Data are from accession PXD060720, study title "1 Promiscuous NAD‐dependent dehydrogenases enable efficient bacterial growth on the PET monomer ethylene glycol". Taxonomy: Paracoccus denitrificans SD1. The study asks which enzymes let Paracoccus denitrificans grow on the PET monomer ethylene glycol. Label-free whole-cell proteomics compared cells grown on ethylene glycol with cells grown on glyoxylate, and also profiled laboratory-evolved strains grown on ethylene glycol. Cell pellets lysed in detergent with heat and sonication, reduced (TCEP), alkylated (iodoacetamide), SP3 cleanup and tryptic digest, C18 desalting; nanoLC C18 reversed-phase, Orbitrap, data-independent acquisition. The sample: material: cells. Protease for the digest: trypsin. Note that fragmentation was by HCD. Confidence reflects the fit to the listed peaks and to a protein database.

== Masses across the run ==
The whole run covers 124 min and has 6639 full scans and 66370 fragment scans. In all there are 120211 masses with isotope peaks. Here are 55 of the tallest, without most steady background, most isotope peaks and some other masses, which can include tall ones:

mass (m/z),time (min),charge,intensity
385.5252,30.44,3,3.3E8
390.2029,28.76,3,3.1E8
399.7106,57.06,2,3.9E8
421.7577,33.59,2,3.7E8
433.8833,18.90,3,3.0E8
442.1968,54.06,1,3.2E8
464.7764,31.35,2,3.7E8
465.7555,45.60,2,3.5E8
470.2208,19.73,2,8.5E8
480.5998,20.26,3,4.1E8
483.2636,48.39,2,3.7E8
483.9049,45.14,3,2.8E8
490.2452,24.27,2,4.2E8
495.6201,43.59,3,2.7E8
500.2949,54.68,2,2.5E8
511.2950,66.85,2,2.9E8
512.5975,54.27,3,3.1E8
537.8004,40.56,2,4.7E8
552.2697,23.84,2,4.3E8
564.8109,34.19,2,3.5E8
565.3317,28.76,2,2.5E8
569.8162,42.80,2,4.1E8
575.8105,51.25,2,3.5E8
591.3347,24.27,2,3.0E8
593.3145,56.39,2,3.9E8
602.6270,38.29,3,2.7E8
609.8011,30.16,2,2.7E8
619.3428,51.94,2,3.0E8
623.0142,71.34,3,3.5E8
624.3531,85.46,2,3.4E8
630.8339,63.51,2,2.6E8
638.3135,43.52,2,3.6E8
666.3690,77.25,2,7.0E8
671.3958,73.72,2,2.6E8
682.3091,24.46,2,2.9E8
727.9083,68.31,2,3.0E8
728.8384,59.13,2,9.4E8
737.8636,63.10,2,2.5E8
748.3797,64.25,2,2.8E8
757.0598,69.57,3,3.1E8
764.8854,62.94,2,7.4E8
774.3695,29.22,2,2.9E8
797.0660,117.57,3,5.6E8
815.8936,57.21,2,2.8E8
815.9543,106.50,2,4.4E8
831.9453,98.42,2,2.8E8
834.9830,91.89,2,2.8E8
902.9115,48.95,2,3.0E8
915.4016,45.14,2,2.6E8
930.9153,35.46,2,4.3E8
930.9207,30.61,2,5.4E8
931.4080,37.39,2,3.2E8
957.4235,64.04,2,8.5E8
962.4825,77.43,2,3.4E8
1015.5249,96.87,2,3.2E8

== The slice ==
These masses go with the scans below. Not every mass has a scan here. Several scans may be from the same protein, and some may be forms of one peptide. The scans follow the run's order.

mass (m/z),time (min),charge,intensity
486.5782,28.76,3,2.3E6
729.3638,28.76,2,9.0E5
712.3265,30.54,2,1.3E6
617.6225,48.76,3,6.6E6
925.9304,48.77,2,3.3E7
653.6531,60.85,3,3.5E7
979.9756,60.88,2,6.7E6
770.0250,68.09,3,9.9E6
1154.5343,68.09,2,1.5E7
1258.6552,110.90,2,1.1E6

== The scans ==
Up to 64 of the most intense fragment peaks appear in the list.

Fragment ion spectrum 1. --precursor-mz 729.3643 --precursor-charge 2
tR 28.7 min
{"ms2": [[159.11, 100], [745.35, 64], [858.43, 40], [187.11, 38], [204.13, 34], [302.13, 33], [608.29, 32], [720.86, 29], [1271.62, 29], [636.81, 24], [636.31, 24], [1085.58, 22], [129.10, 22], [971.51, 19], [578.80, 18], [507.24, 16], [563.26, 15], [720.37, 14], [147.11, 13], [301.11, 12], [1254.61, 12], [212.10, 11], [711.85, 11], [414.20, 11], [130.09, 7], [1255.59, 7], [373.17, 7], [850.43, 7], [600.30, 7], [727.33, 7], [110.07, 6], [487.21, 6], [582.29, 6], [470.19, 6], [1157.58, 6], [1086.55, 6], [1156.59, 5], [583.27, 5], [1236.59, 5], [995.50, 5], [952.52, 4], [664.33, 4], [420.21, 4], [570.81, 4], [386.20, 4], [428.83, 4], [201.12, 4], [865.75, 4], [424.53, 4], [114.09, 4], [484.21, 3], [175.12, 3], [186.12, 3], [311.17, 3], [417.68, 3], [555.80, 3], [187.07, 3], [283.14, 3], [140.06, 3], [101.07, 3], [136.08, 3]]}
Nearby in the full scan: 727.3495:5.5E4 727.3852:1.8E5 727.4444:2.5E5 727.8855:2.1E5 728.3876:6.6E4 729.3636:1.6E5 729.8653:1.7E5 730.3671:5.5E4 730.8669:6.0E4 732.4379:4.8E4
Fragment matches: {"y1+": 147.11, "y2+": 204.13, "y4+": 420.21, "y5+": 507.24, "y6+": 608.29, "y7+": 745.35, "y8+": 858.43, "y9+": 971.51, "y11+": 1156.59, "y11++": 578.80, "y12+": 1271.62, "y12++": 636.31, "b2+": 187.11, "b3+": 302.13, "b4+": 373.17, "b5+": 487.21, "b6+": 600.30, "b8+": 850.43, "b12+": 1254.61, "y1-H2O+": 129.10, "y1-NH3+": 130.09, "y2-H2O+": 186.12, "y7-H2O+": 727.33, "b5-NH3+": 470.19, "b6-H2O+": 582.29, "b6-NH3+": 583.27, "b12-H2O+": 1236.59, "a2+": 159.11, "p-H2O++": 720.37, "p-NH3++": 720.86, "internal DA": 187.07, "internal DAN": 301.11, "internal DANL": 414.20, "imm. H": 110.07, "y12++ 13C": 636.81, "y11+ 13C": 1157.58}
Sequences that fit: {"SVDANLLHTSSEGK": "99%"}

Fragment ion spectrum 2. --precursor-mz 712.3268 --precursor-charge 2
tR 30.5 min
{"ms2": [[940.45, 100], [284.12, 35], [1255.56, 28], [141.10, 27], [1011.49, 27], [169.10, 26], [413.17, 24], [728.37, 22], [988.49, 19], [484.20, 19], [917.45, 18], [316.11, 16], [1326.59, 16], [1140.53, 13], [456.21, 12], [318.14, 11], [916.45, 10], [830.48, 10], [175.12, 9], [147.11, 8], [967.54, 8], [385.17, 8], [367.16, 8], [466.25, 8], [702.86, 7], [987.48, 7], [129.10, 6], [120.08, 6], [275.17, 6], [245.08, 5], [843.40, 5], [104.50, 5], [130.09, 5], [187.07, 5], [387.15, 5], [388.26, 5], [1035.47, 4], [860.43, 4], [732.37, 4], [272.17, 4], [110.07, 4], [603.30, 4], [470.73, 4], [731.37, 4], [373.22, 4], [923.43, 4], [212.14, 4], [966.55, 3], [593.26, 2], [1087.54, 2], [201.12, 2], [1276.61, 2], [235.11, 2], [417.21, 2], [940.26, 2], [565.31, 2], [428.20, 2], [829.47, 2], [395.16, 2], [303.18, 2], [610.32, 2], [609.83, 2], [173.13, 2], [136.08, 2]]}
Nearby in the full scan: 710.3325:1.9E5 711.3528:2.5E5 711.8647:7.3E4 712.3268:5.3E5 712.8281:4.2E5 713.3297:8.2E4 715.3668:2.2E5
Fragment matches: {"y1+": 175.12, "y2+": 303.18, "y4+": 565.31, "y5+": 728.37, "y6+": 843.40, "y7+": 940.45, "y7++": 470.73, "y8+": 1011.49, "y9+": 1140.53, "y10+": 1255.56, "y11+": 1326.59, "b2+": 169.10, "b3+": 284.12, "b4+": 413.17, "b5+": 484.20, "y7-NH3+": 923.43, "b4-H2O+": 395.16, "a2+": 141.10, "a4+": 385.17, "a5+": 456.21, "internal AD": 187.07, "internal DE": 245.08, "internal ADE": 316.11, "internal ADEA": 387.15, "imm. Y": 136.08}
Sequences that fit: {"PADEAPDYVYQR": "99%"}

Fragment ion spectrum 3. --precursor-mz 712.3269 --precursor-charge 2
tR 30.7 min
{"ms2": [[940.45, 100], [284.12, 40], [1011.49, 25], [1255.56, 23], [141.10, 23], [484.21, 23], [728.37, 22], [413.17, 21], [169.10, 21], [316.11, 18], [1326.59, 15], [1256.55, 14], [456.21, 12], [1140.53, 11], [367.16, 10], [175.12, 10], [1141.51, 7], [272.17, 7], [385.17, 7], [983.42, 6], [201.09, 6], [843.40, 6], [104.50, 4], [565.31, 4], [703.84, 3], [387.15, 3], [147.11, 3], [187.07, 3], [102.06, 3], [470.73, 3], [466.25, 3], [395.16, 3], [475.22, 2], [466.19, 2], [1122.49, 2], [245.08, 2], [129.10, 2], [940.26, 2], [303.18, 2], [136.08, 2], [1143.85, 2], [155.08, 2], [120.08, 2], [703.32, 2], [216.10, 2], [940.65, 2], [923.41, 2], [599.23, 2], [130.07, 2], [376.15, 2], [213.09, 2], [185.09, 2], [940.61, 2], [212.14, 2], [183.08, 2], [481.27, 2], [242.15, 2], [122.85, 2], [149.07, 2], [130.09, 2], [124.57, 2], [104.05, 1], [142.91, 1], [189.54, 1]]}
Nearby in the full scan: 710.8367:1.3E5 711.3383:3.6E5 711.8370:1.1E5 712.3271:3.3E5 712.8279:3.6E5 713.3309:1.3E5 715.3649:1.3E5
Same precursor as scan 2 and at about the same time. The peaks in common include that scan's y5+, y6+, y7+, y7++, y8+, y9+, y10+ and y11+.
Fragment matches: {"y1+": 175.12, "y2+": 303.18, "y3+": 466.25, "y4+": 565.31, "y5+": 728.37, "y6+": 843.40, "y7+": 940.45, "y7++": 470.73, "y8+": 1011.49, "y9+": 1140.53, "y10+": 1255.56, "y11+": 1326.59, "b2+": 169.10, "b3+": 284.12, "b4+": 413.17, "b5+": 484.21, "b4-H2O+": 395.16, "b5-H2O+": 466.19, "a2+": 141.10, "a4+": 385.17, "a5+": 456.21, "p-H2O++": 703.32, "internal EA-H2O": 183.08, "internal PD-CO": 185.09, "internal AD": 187.07, "internal EA": 201.09, "internal PD": 213.09, "internal DE": 245.08, "internal ADE": 316.11, "internal PDY": 376.15, "internal ADEA": 387.15, "internal PDYV": 475.22, "imm. E": 102.06, "imm. Y": 136.08}
Sequences that fit: {"PADEAPDYVYQR": "99%"}

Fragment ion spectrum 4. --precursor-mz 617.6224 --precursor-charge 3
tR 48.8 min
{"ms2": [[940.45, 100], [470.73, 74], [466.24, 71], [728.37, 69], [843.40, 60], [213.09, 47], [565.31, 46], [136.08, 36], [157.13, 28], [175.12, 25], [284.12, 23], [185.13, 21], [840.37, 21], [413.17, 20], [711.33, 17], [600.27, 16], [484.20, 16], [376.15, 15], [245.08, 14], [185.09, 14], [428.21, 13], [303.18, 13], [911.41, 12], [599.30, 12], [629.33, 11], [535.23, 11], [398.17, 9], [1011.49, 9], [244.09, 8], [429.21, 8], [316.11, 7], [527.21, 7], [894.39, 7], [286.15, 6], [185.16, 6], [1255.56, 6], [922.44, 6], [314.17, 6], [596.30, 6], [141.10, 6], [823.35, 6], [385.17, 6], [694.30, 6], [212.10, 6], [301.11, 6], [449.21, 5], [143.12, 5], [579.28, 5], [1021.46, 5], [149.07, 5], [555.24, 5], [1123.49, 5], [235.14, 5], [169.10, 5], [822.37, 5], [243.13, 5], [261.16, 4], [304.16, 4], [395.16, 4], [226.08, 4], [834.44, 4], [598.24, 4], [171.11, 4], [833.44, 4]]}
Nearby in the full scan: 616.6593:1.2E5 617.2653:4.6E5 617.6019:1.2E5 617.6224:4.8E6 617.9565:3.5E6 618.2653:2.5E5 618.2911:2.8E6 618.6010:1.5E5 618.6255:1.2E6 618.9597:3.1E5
Against scan 3, this peptide measures about 427.21 Da heavier. Shared peaks include that scan's y3+, y4+, y5+, y6+, y7+, y7++, y8+ and y10+. Moved by the same mass: that scan's b2+ to 596.30 (b6+ here), b3+ to 711.33 (b7+ here), b4+ to 840.37 (b8+ here), b5+ to 911.41 (b9+ here).
Fragment matches: {"y1+": 175.12, "y2+": 303.18, "y3+": 466.24, "y4+": 565.31, "y5+": 728.37, "y6+": 843.40, "y7+": 940.45, "y7++": 470.73, "y8+": 1011.49, "y10+": 1255.56, "b2+": 185.13, "b3+": 314.17, "b4+": 428.21, "b6+": 596.30, "b7+": 711.33, "b8+": 840.37, "b9+": 911.41, "b11+": 1123.49, "y2-NH3+": 286.15, "y3-NH3+": 449.21, "y7-H2O+": 922.44, "b6-NH3+": 579.28, "b7-NH3+": 694.30, "b8-H2O+": 822.37, "b8-NH3+": 823.35, "b9-NH3+": 894.39, "a2+": 157.13, "internal PA-CO": 141.10, "internal PA": 169.10, "internal PD-CO": 185.09, "internal NP": 212.10, "internal PD": 213.09, "internal EN-H2O": 226.08, "internal LE": 243.13, "internal EN": 244.09, "internal DE": 245.08, "internal PAD": 284.12, "internal ADE": 316.11, "internal PDY": 376.15, "internal NPAD": 398.17, "internal PADE": 413.17, "internal PADEA": 484.20, "imm. Y": 136.08}
Sequences that fit: {"ALENPADEAPDYVYQR": "99%"}

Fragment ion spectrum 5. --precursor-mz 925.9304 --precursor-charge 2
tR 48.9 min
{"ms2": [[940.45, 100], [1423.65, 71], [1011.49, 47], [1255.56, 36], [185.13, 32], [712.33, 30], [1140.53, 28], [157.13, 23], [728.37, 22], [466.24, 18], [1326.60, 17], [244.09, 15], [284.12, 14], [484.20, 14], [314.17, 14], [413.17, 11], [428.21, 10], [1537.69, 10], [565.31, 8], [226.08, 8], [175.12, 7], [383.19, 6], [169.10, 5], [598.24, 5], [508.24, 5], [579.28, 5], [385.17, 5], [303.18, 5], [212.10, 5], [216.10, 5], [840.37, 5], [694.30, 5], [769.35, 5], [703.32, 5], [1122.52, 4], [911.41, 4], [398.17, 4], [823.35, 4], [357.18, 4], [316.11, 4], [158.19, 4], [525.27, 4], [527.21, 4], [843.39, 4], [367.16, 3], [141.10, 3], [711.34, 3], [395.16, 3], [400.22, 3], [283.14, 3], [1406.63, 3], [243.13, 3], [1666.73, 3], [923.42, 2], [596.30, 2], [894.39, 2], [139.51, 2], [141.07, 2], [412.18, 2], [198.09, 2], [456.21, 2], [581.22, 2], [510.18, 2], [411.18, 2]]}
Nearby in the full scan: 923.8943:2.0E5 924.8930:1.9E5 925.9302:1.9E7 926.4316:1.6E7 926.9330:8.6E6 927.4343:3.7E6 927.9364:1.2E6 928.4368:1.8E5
Same neutral mass as scan 4, in a different charge state and at about the same time. Shared peaks include scan 4's y2+, y3+, y4+, y5+, y6+, y7+, y8+ and y10+.
Fragment matches: {"y1+": 175.12, "y2+": 303.18, "y3+": 466.24, "y4+": 565.31, "y5+": 728.37, "y6+": 843.39, "y7+": 940.45, "y8+": 1011.49, "y9+": 1140.53, "y10+": 1255.56, "y11+": 1326.60, "y12+": 1423.65, "y12++": 712.33, "y13+": 1537.69, "y13++": 769.35, "y14+": 1666.73, "b2+": 185.13, "b3+": 314.17, "b4+": 428.21, "b5+": 525.27, "b6+": 596.30, "b8+": 840.37, "b9+": 911.41, "y7-NH3+": 923.42, "y9-H2O+": 1122.52, "y12-NH3+": 1406.63, "y12-H2O++": 703.32, "b4-NH3+": 411.18, "b5-NH3+": 508.24, "b6-NH3+": 579.28, "b7-NH3+": 694.30, "b8-NH3+": 823.35, "b9-NH3+": 894.39, "a2+": 157.13, "a4+": 400.22, "internal PA-CO": 141.10, "internal PA": 169.10, "internal NP": 212.10, "internal EN-CO": 216.10, "internal EN-H2O": 226.08, "internal LE": 243.13, "internal EN": 244.09, "internal NPA": 283.14, "internal PAD": 284.12, "internal ADE": 316.11, "internal LEN": 357.18, "internal NPAD": 398.17, "internal ENPA": 412.18, "internal PADE": 413.17, "internal PADEA": 484.20}
Sequences that fit: {"ALENPADEAPDYVYQR": "99%"}

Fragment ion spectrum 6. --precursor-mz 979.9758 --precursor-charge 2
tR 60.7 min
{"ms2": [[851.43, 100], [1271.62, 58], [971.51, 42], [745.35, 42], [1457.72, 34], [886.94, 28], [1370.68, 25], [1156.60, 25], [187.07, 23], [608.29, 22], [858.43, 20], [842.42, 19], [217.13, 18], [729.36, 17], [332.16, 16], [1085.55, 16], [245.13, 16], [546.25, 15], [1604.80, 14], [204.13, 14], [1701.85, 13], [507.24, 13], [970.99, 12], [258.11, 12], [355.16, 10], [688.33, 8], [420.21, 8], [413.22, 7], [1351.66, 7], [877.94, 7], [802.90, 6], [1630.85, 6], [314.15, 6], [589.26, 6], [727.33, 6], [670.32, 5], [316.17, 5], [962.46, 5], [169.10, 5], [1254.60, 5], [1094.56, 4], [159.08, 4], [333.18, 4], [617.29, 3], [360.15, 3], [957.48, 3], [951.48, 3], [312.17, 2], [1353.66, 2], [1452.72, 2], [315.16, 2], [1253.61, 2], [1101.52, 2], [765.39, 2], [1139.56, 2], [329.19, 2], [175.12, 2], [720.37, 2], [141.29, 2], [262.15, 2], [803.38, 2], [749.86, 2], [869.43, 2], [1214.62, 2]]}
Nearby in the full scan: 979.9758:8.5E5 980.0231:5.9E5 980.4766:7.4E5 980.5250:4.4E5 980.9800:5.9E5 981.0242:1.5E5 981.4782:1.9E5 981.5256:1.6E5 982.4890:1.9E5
Relative to scan 1, this peptide measures about 501.22 Da heavier. The peaks in common include that scan's y4+, y5+, y6+, y7+, y8+, y9+, y11+ and y12+. Moved by the same mass, divided by the ion's charge: scan 1's b2+ to 688.33 (b7+ here), b6+ to 1101.52 (b11+ here), b8+ to 1351.66 (b13+ here), y12++ to 886.94 (y17++ here).
Fragment matches: {"y2+": 204.13, "y3+": 333.18, "y4+": 420.21, "y5+": 507.24, "y6+": 608.29, "y7+": 745.35, "y8+": 858.43, "y9+": 971.51, "y10+": 1085.55, "y11+": 1156.60, "y12+": 1271.62, "y13+": 1370.68, "y14+": 1457.72, "y14++": 729.36, "y15+": 1604.80, "y15++": 802.90, "y16+": 1701.85, "y16++": 851.43, "y17++": 886.94, "b2+": 187.07, "b3+": 258.11, "b4+": 355.16, "b6+": 589.26, "b7+": 688.33, "b11+": 1101.52, "b12+": 1214.62, "b13+": 1351.66, "b14+": 1452.72, "y3-H2O+": 315.16, "y7-H2O+": 727.33, "y11-NH3+": 1139.56, "y12-H2O+": 1253.61, "y12-NH3+": 1254.60, "y13-NH3+": 1353.66, "y14-H2O++": 720.37, "y16-H2O++": 842.42, "y17-H2O++": 877.94, "b7-H2O+": 670.32, "a2+": 159.08, "internal AP": 169.10, "internal PF-CO": 217.13, "internal PF": 245.13, "internal PFS-H2O": 314.15, "internal APF": 316.17, "internal PFS": 332.16, "internal PFSVD": 546.25, "internal PFSVDA": 617.29}
Sequences that fit: {"GEAPFSVDANLLHTSSEGK": "99%"}

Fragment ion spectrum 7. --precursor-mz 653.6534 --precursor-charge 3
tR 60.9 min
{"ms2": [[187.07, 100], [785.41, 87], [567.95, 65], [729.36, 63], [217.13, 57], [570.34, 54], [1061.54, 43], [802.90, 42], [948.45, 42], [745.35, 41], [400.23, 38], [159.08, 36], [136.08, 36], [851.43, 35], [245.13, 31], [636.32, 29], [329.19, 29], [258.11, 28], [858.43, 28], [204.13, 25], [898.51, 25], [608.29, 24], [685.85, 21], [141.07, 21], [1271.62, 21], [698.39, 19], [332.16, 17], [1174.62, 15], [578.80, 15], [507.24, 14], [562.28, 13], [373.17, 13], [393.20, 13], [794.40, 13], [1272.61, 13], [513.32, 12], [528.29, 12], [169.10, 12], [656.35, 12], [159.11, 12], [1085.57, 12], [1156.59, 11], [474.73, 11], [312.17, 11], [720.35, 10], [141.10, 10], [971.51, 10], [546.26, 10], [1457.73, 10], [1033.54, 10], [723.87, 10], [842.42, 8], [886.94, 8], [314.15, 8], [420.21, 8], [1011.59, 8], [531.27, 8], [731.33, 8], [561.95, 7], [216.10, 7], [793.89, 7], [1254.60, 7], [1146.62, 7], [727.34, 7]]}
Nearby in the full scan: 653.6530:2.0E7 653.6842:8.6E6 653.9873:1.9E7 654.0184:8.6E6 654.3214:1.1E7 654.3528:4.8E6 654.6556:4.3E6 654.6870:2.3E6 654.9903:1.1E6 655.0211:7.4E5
Same neutral mass as scan 6, at another charge and at about the same time. Shared peaks include that scan's y10+, y11+, y12+, y14+, y14++, y15++, y16++ and y17++.
Fragment matches: {"y2+": 204.13, "y4+": 420.21, "y5+": 507.24, "y6+": 608.29, "y7+": 745.35, "y7++": 373.17, "y8+": 858.43, "y9+": 971.51, "y10+": 1085.57, "y11+": 1156.59, "y11++": 578.80, "y12+": 1271.62, "y12++": 636.32, "y13++": 685.85, "y14+": 1457.73, "y14++": 729.36, "y15++": 802.90, "y16++": 851.43, "y16+++": 567.95, "y17++": 886.94, "b2+": 187.07, "b3+": 258.11, "y7-H2O+": 727.34, "y12-NH3+": 1254.60, "y14-H2O++": 720.35, "y15-H2O++": 793.89, "y16-H2O++": 842.42, "a2+": 159.08, "internal AP-CO": 141.10, "internal AP": 169.10, "internal PF-CO": 217.13, "internal PF": 245.13, "internal PFS-H2O": 314.15, "internal PFS": 332.16, "internal PFSVD": 546.26, "y15-H2O++ 13C": 794.40}
Sequences that fit: {"GEAPFSVDANLLHTSSEGK": "99%"}
Further peaks fit a co-eluting peptide: RANSVQEYLISQGIAPGR (3+, m/z 653.68): y3+ 329.19, y4+ 400.23, b5+ 528.29, y6+ 570.34, b6+ 656.35, y7+ 698.39, y9+ 898.51, b8+ 948.45, y10+ 1011.59, b9+ 1061.54, b10+ 1174.62

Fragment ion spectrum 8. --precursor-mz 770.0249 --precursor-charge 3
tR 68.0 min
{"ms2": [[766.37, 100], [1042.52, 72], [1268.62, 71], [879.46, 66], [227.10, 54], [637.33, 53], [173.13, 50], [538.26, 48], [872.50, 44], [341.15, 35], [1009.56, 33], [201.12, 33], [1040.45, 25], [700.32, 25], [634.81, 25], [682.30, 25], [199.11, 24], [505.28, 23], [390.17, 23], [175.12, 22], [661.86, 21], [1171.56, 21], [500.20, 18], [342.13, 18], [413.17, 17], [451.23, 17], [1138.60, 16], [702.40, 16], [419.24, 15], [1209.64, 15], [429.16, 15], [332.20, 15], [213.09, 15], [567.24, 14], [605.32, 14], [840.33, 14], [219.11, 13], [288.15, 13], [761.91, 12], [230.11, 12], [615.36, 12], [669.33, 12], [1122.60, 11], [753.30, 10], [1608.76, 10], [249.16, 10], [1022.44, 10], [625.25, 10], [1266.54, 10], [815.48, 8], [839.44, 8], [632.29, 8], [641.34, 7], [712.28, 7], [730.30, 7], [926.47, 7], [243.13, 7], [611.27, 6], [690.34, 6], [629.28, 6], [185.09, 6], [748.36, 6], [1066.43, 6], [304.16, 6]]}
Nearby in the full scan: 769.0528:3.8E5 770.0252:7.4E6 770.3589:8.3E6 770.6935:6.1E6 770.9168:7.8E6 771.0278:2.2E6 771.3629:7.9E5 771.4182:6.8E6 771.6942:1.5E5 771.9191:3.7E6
Fragment matches: {"y1+": 175.12, "y2+": 304.16, "y3+": 451.23, "y4+": 538.26, "y5+": 637.33, "y6+": 766.37, "y7+": 879.46, "y8+": 1042.52, "y9+": 1171.56, "y10+": 1268.62, "y10++": 634.81, "y13+": 1608.76, "b2+": 201.12, "b3+": 288.15, "b6+": 629.28, "b7+": 700.32, "b10+": 1040.45, "b12+": 1266.54, "y6-H2O+": 748.36, "b6-H2O+": 611.27, "b7-H2O+": 682.30, "b10-H2O+": 1022.44, "a2+": 173.13, "internal SP": 185.09, "internal PE-CO": 199.11, "internal PD": 213.09, "internal PE": 227.10, "internal IE": 243.13, "internal PDQ": 341.15, "internal PED": 342.13, "internal PEY": 390.17, "internal PEDA": 413.17, "internal SPED": 429.16, "internal PDQPE": 567.24, "internal PEDAPD": 625.25, "internal PEYIE": 632.29, "internal PDQPEY": 730.30}
Sequences that fit: {"TVSPEDAPDQPEYIEVSFER": "99%"}
Further peaks fit a co-eluting peptide: AFLAEHGLSPVPFR (2+, m/z 770.92): b2+ 219.11, b3+ 332.20, y3+ 419.24, y5+ 615.36, b6+ 669.33, y7+ 815.48, b8+ 839.44, y8+ 872.50, b9+ 926.47, y9+ 1009.56, b11+ 1122.60, y10+ 1138.60, y11+ 1209.64

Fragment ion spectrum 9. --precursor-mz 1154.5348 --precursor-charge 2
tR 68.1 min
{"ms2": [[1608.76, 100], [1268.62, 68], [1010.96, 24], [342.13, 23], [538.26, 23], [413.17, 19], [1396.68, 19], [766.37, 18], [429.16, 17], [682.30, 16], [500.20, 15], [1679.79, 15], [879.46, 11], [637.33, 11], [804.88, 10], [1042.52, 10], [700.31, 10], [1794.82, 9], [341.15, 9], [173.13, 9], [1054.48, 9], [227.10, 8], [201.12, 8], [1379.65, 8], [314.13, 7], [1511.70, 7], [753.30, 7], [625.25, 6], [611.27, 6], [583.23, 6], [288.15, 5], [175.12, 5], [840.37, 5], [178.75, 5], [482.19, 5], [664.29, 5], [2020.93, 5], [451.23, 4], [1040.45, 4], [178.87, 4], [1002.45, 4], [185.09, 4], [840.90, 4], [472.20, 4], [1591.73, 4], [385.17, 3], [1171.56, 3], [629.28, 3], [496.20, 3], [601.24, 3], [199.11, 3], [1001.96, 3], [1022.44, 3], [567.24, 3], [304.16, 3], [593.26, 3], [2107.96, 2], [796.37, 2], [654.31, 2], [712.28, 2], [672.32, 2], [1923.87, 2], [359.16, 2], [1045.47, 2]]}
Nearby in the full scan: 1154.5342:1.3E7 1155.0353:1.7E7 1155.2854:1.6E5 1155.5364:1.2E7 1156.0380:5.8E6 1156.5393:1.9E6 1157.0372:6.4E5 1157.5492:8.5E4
The same neutral mass as scan 8, in a different charge state and at about the same time. The peaks in common include scan 8's y4+, y5+, y6+, y7+, y8+, y9+, y10+ and y13+.
Fragment matches: {"y1+": 175.12, "y2+": 304.16, "y3+": 451.23, "y4+": 538.26, "y5+": 637.33, "y6+": 766.37, "y7+": 879.46, "y8+": 1042.52, "y9+": 1171.56, "y10+": 1268.62, "y11+": 1396.68, "y12+": 1511.70, "y13+": 1608.76, "y13++": 804.88, "y14+": 1679.79, "y15+": 1794.82, "y16+": 1923.87, "y17+": 2020.93, "y17++": 1010.96, "y18+": 2107.96, "y18++": 1054.48, "b2+": 201.12, "b3+": 288.15, "b6+": 629.28, "b7+": 700.31, "b10+": 1040.45, "y11-NH3+": 1379.65, "y13-NH3+": 1591.73, "y13-NH3++": 796.37, "y17-H2O++": 1001.96, "y17-NH3++": 1002.45, "y18-H2O++": 1045.47, "b6-H2O+": 611.27, "b7-H2O+": 682.30, "b10-H2O+": 1022.44, "a2+": 173.13, "a7+": 672.32, "internal SP": 185.09, "internal PE-CO": 199.11, "internal PE": 227.10, "internal SPE": 314.13, "internal PDQ": 341.15, "internal PED": 342.13, "internal PEDA": 413.17, "internal SPED": 429.16, "internal PDQPE": 567.24, "internal PEDAPD": 625.25}
Sequences that fit: {"TVSPEDAPDQPEYIEVSFER": "99%"}

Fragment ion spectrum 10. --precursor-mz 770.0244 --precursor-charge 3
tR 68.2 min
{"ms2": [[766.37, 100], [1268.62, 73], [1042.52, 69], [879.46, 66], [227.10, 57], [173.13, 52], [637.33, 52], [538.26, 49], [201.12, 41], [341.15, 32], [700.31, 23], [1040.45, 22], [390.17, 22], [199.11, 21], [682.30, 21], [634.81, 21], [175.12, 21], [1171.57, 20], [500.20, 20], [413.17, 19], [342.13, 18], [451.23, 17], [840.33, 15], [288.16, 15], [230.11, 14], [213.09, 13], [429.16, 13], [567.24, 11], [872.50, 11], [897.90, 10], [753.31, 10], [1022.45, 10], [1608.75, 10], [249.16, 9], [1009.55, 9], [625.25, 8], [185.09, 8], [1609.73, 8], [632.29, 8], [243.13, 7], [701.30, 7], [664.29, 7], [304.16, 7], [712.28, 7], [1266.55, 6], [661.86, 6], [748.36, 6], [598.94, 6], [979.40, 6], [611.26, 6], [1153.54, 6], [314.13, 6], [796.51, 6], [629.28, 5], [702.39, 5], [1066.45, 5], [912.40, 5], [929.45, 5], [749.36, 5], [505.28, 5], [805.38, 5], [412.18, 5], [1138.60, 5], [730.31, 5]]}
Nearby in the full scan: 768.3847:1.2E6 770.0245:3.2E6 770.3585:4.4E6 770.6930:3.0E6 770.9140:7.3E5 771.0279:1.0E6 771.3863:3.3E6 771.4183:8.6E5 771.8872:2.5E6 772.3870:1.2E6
Same precursor as scan 8 and at about the same time. Shared peaks include scan 8's y5+, y6+, y7+, y8+, y9+, y10+, y10++ and y13+.
Fragment matches: {"y1+": 175.12, "y2+": 304.16, "y3+": 451.23, "y4+": 538.26, "y5+": 637.33, "y6+": 766.37, "y7+": 879.46, "y8+": 1042.52, "y9+": 1171.57, "y10+": 1268.62, "y10++": 634.81, "y13+": 1608.75, "b2+": 201.12, "b3+": 288.16, "b6+": 629.28, "b7+": 700.31, "b10+": 1040.45, "b12+": 1266.55, "y6-H2O+": 748.36, "b6-H2O+": 611.26, "b7-H2O+": 682.30, "b10-H2O+": 1022.45, "a2+": 173.13, "internal SP": 185.09, "internal PE-CO": 199.11, "internal PD": 213.09, "internal PE": 227.10, "internal IE": 243.13, "internal SPE": 314.13, "internal PDQ": 341.15, "internal PED": 342.13, "internal PEY": 390.17, "internal APDQ": 412.18, "internal PEDA": 413.17, "internal SPED": 429.16, "internal PEDAPD": 625.25, "internal PEYIE": 632.29, "internal PDQPEY": 730.31}
Sequences that fit: {"TVSPEDAPDQPEYIEVSFER": "99%"}
Further peaks fit a co-eluting peptide: AFLAEHGLSPVPFR (2+, m/z 770.92): y6+ 702.39, y8+ 872.50, y9+ 1009.55, y10+ 1138.60

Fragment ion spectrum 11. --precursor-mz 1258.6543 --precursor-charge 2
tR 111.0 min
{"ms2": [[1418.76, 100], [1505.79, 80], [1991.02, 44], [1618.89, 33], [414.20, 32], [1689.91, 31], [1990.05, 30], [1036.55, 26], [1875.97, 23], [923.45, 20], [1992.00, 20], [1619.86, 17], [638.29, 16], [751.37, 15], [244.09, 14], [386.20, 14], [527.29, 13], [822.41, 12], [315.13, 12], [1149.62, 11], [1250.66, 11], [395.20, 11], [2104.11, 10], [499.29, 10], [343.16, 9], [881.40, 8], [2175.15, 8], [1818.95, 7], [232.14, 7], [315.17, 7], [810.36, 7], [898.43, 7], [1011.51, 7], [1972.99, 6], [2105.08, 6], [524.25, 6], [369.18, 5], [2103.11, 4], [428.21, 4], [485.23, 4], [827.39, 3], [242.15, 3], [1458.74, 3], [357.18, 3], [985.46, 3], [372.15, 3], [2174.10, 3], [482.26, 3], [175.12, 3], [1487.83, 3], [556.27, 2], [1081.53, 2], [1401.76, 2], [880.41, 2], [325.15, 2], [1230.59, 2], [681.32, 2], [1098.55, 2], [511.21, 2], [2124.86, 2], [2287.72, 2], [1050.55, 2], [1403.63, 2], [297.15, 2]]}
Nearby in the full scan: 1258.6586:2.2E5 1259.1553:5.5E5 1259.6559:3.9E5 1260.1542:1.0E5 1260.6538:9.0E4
Fragment matches: {"y1+": 175.12, "y2+": 232.14, "y3+": 395.20, "y4+": 524.25, "y5+": 638.29, "y6+": 751.37, "y7+": 822.41, "y8+": 923.45, "y9+": 1036.55, "y10+": 1149.62, "y11+": 1250.66, "y13+": 1418.76, "y14+": 1505.79, "y15+": 1618.89, "y16+": 1689.91, "y17+": 1818.95, "y18+": 1875.97, "y19+": 1990.05, "y20+": 2103.11, "b3+": 244.09, "b4+": 343.16, "b5+": 414.20, "b6+": 527.29, "b9+": 827.39, "b10+": 898.43, "b11+": 1011.51, "b12+": 1098.55, "y13-NH3+": 1401.76, "y19-NH3+": 1972.99, "b4-H2O+": 325.15, "b8-NH3+": 681.32, "b9-NH3+": 810.36, "b10-H2O+": 880.41, "b10-NH3+": 881.40, "b12-NH3+": 1081.53, "b22-H2O+": 2104.11, "b22-NH3+": 2105.08, "a4+": 315.17, "a5+": 386.20, "a6+": 499.29, "internal AVA": 242.15, "internal LNE": 357.18, "internal NGEA": 372.15, "internal ALNE": 428.21}
Sequences that fit: {"GDAVAINGEALSPATILTALNEYGR": "99%"}

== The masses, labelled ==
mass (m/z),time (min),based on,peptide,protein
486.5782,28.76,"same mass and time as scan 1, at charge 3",SVDANLLHTSSEGK,argG
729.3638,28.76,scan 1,SVDANLLHTSSEGK,argG
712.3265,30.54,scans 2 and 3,PADEAPDYVYQR,argG
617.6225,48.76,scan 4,ALENPADEAPDYVYQR,argG
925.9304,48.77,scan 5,ALENPADEAPDYVYQR,argG
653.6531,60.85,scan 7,GEAPFSVDANLLHTSSEGK,argG
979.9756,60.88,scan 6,GEAPFSVDANLLHTSSEGK,argG
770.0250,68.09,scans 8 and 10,TVSPEDAPDQPEYIEVSFER,argG
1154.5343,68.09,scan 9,TVSPEDAPDQPEYIEVSFER,argG
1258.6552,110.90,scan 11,GDAVAINGEALSPATILTALNEYGR,argG

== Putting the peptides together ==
- Scans 1, 2, 3, 4, 5, 6, 7, 8, 9, 10 and 11: 6 peptides of Argininosuccinate synthase (argG, A1AZB7). These scans cover residues 177-256 of its 408 residues.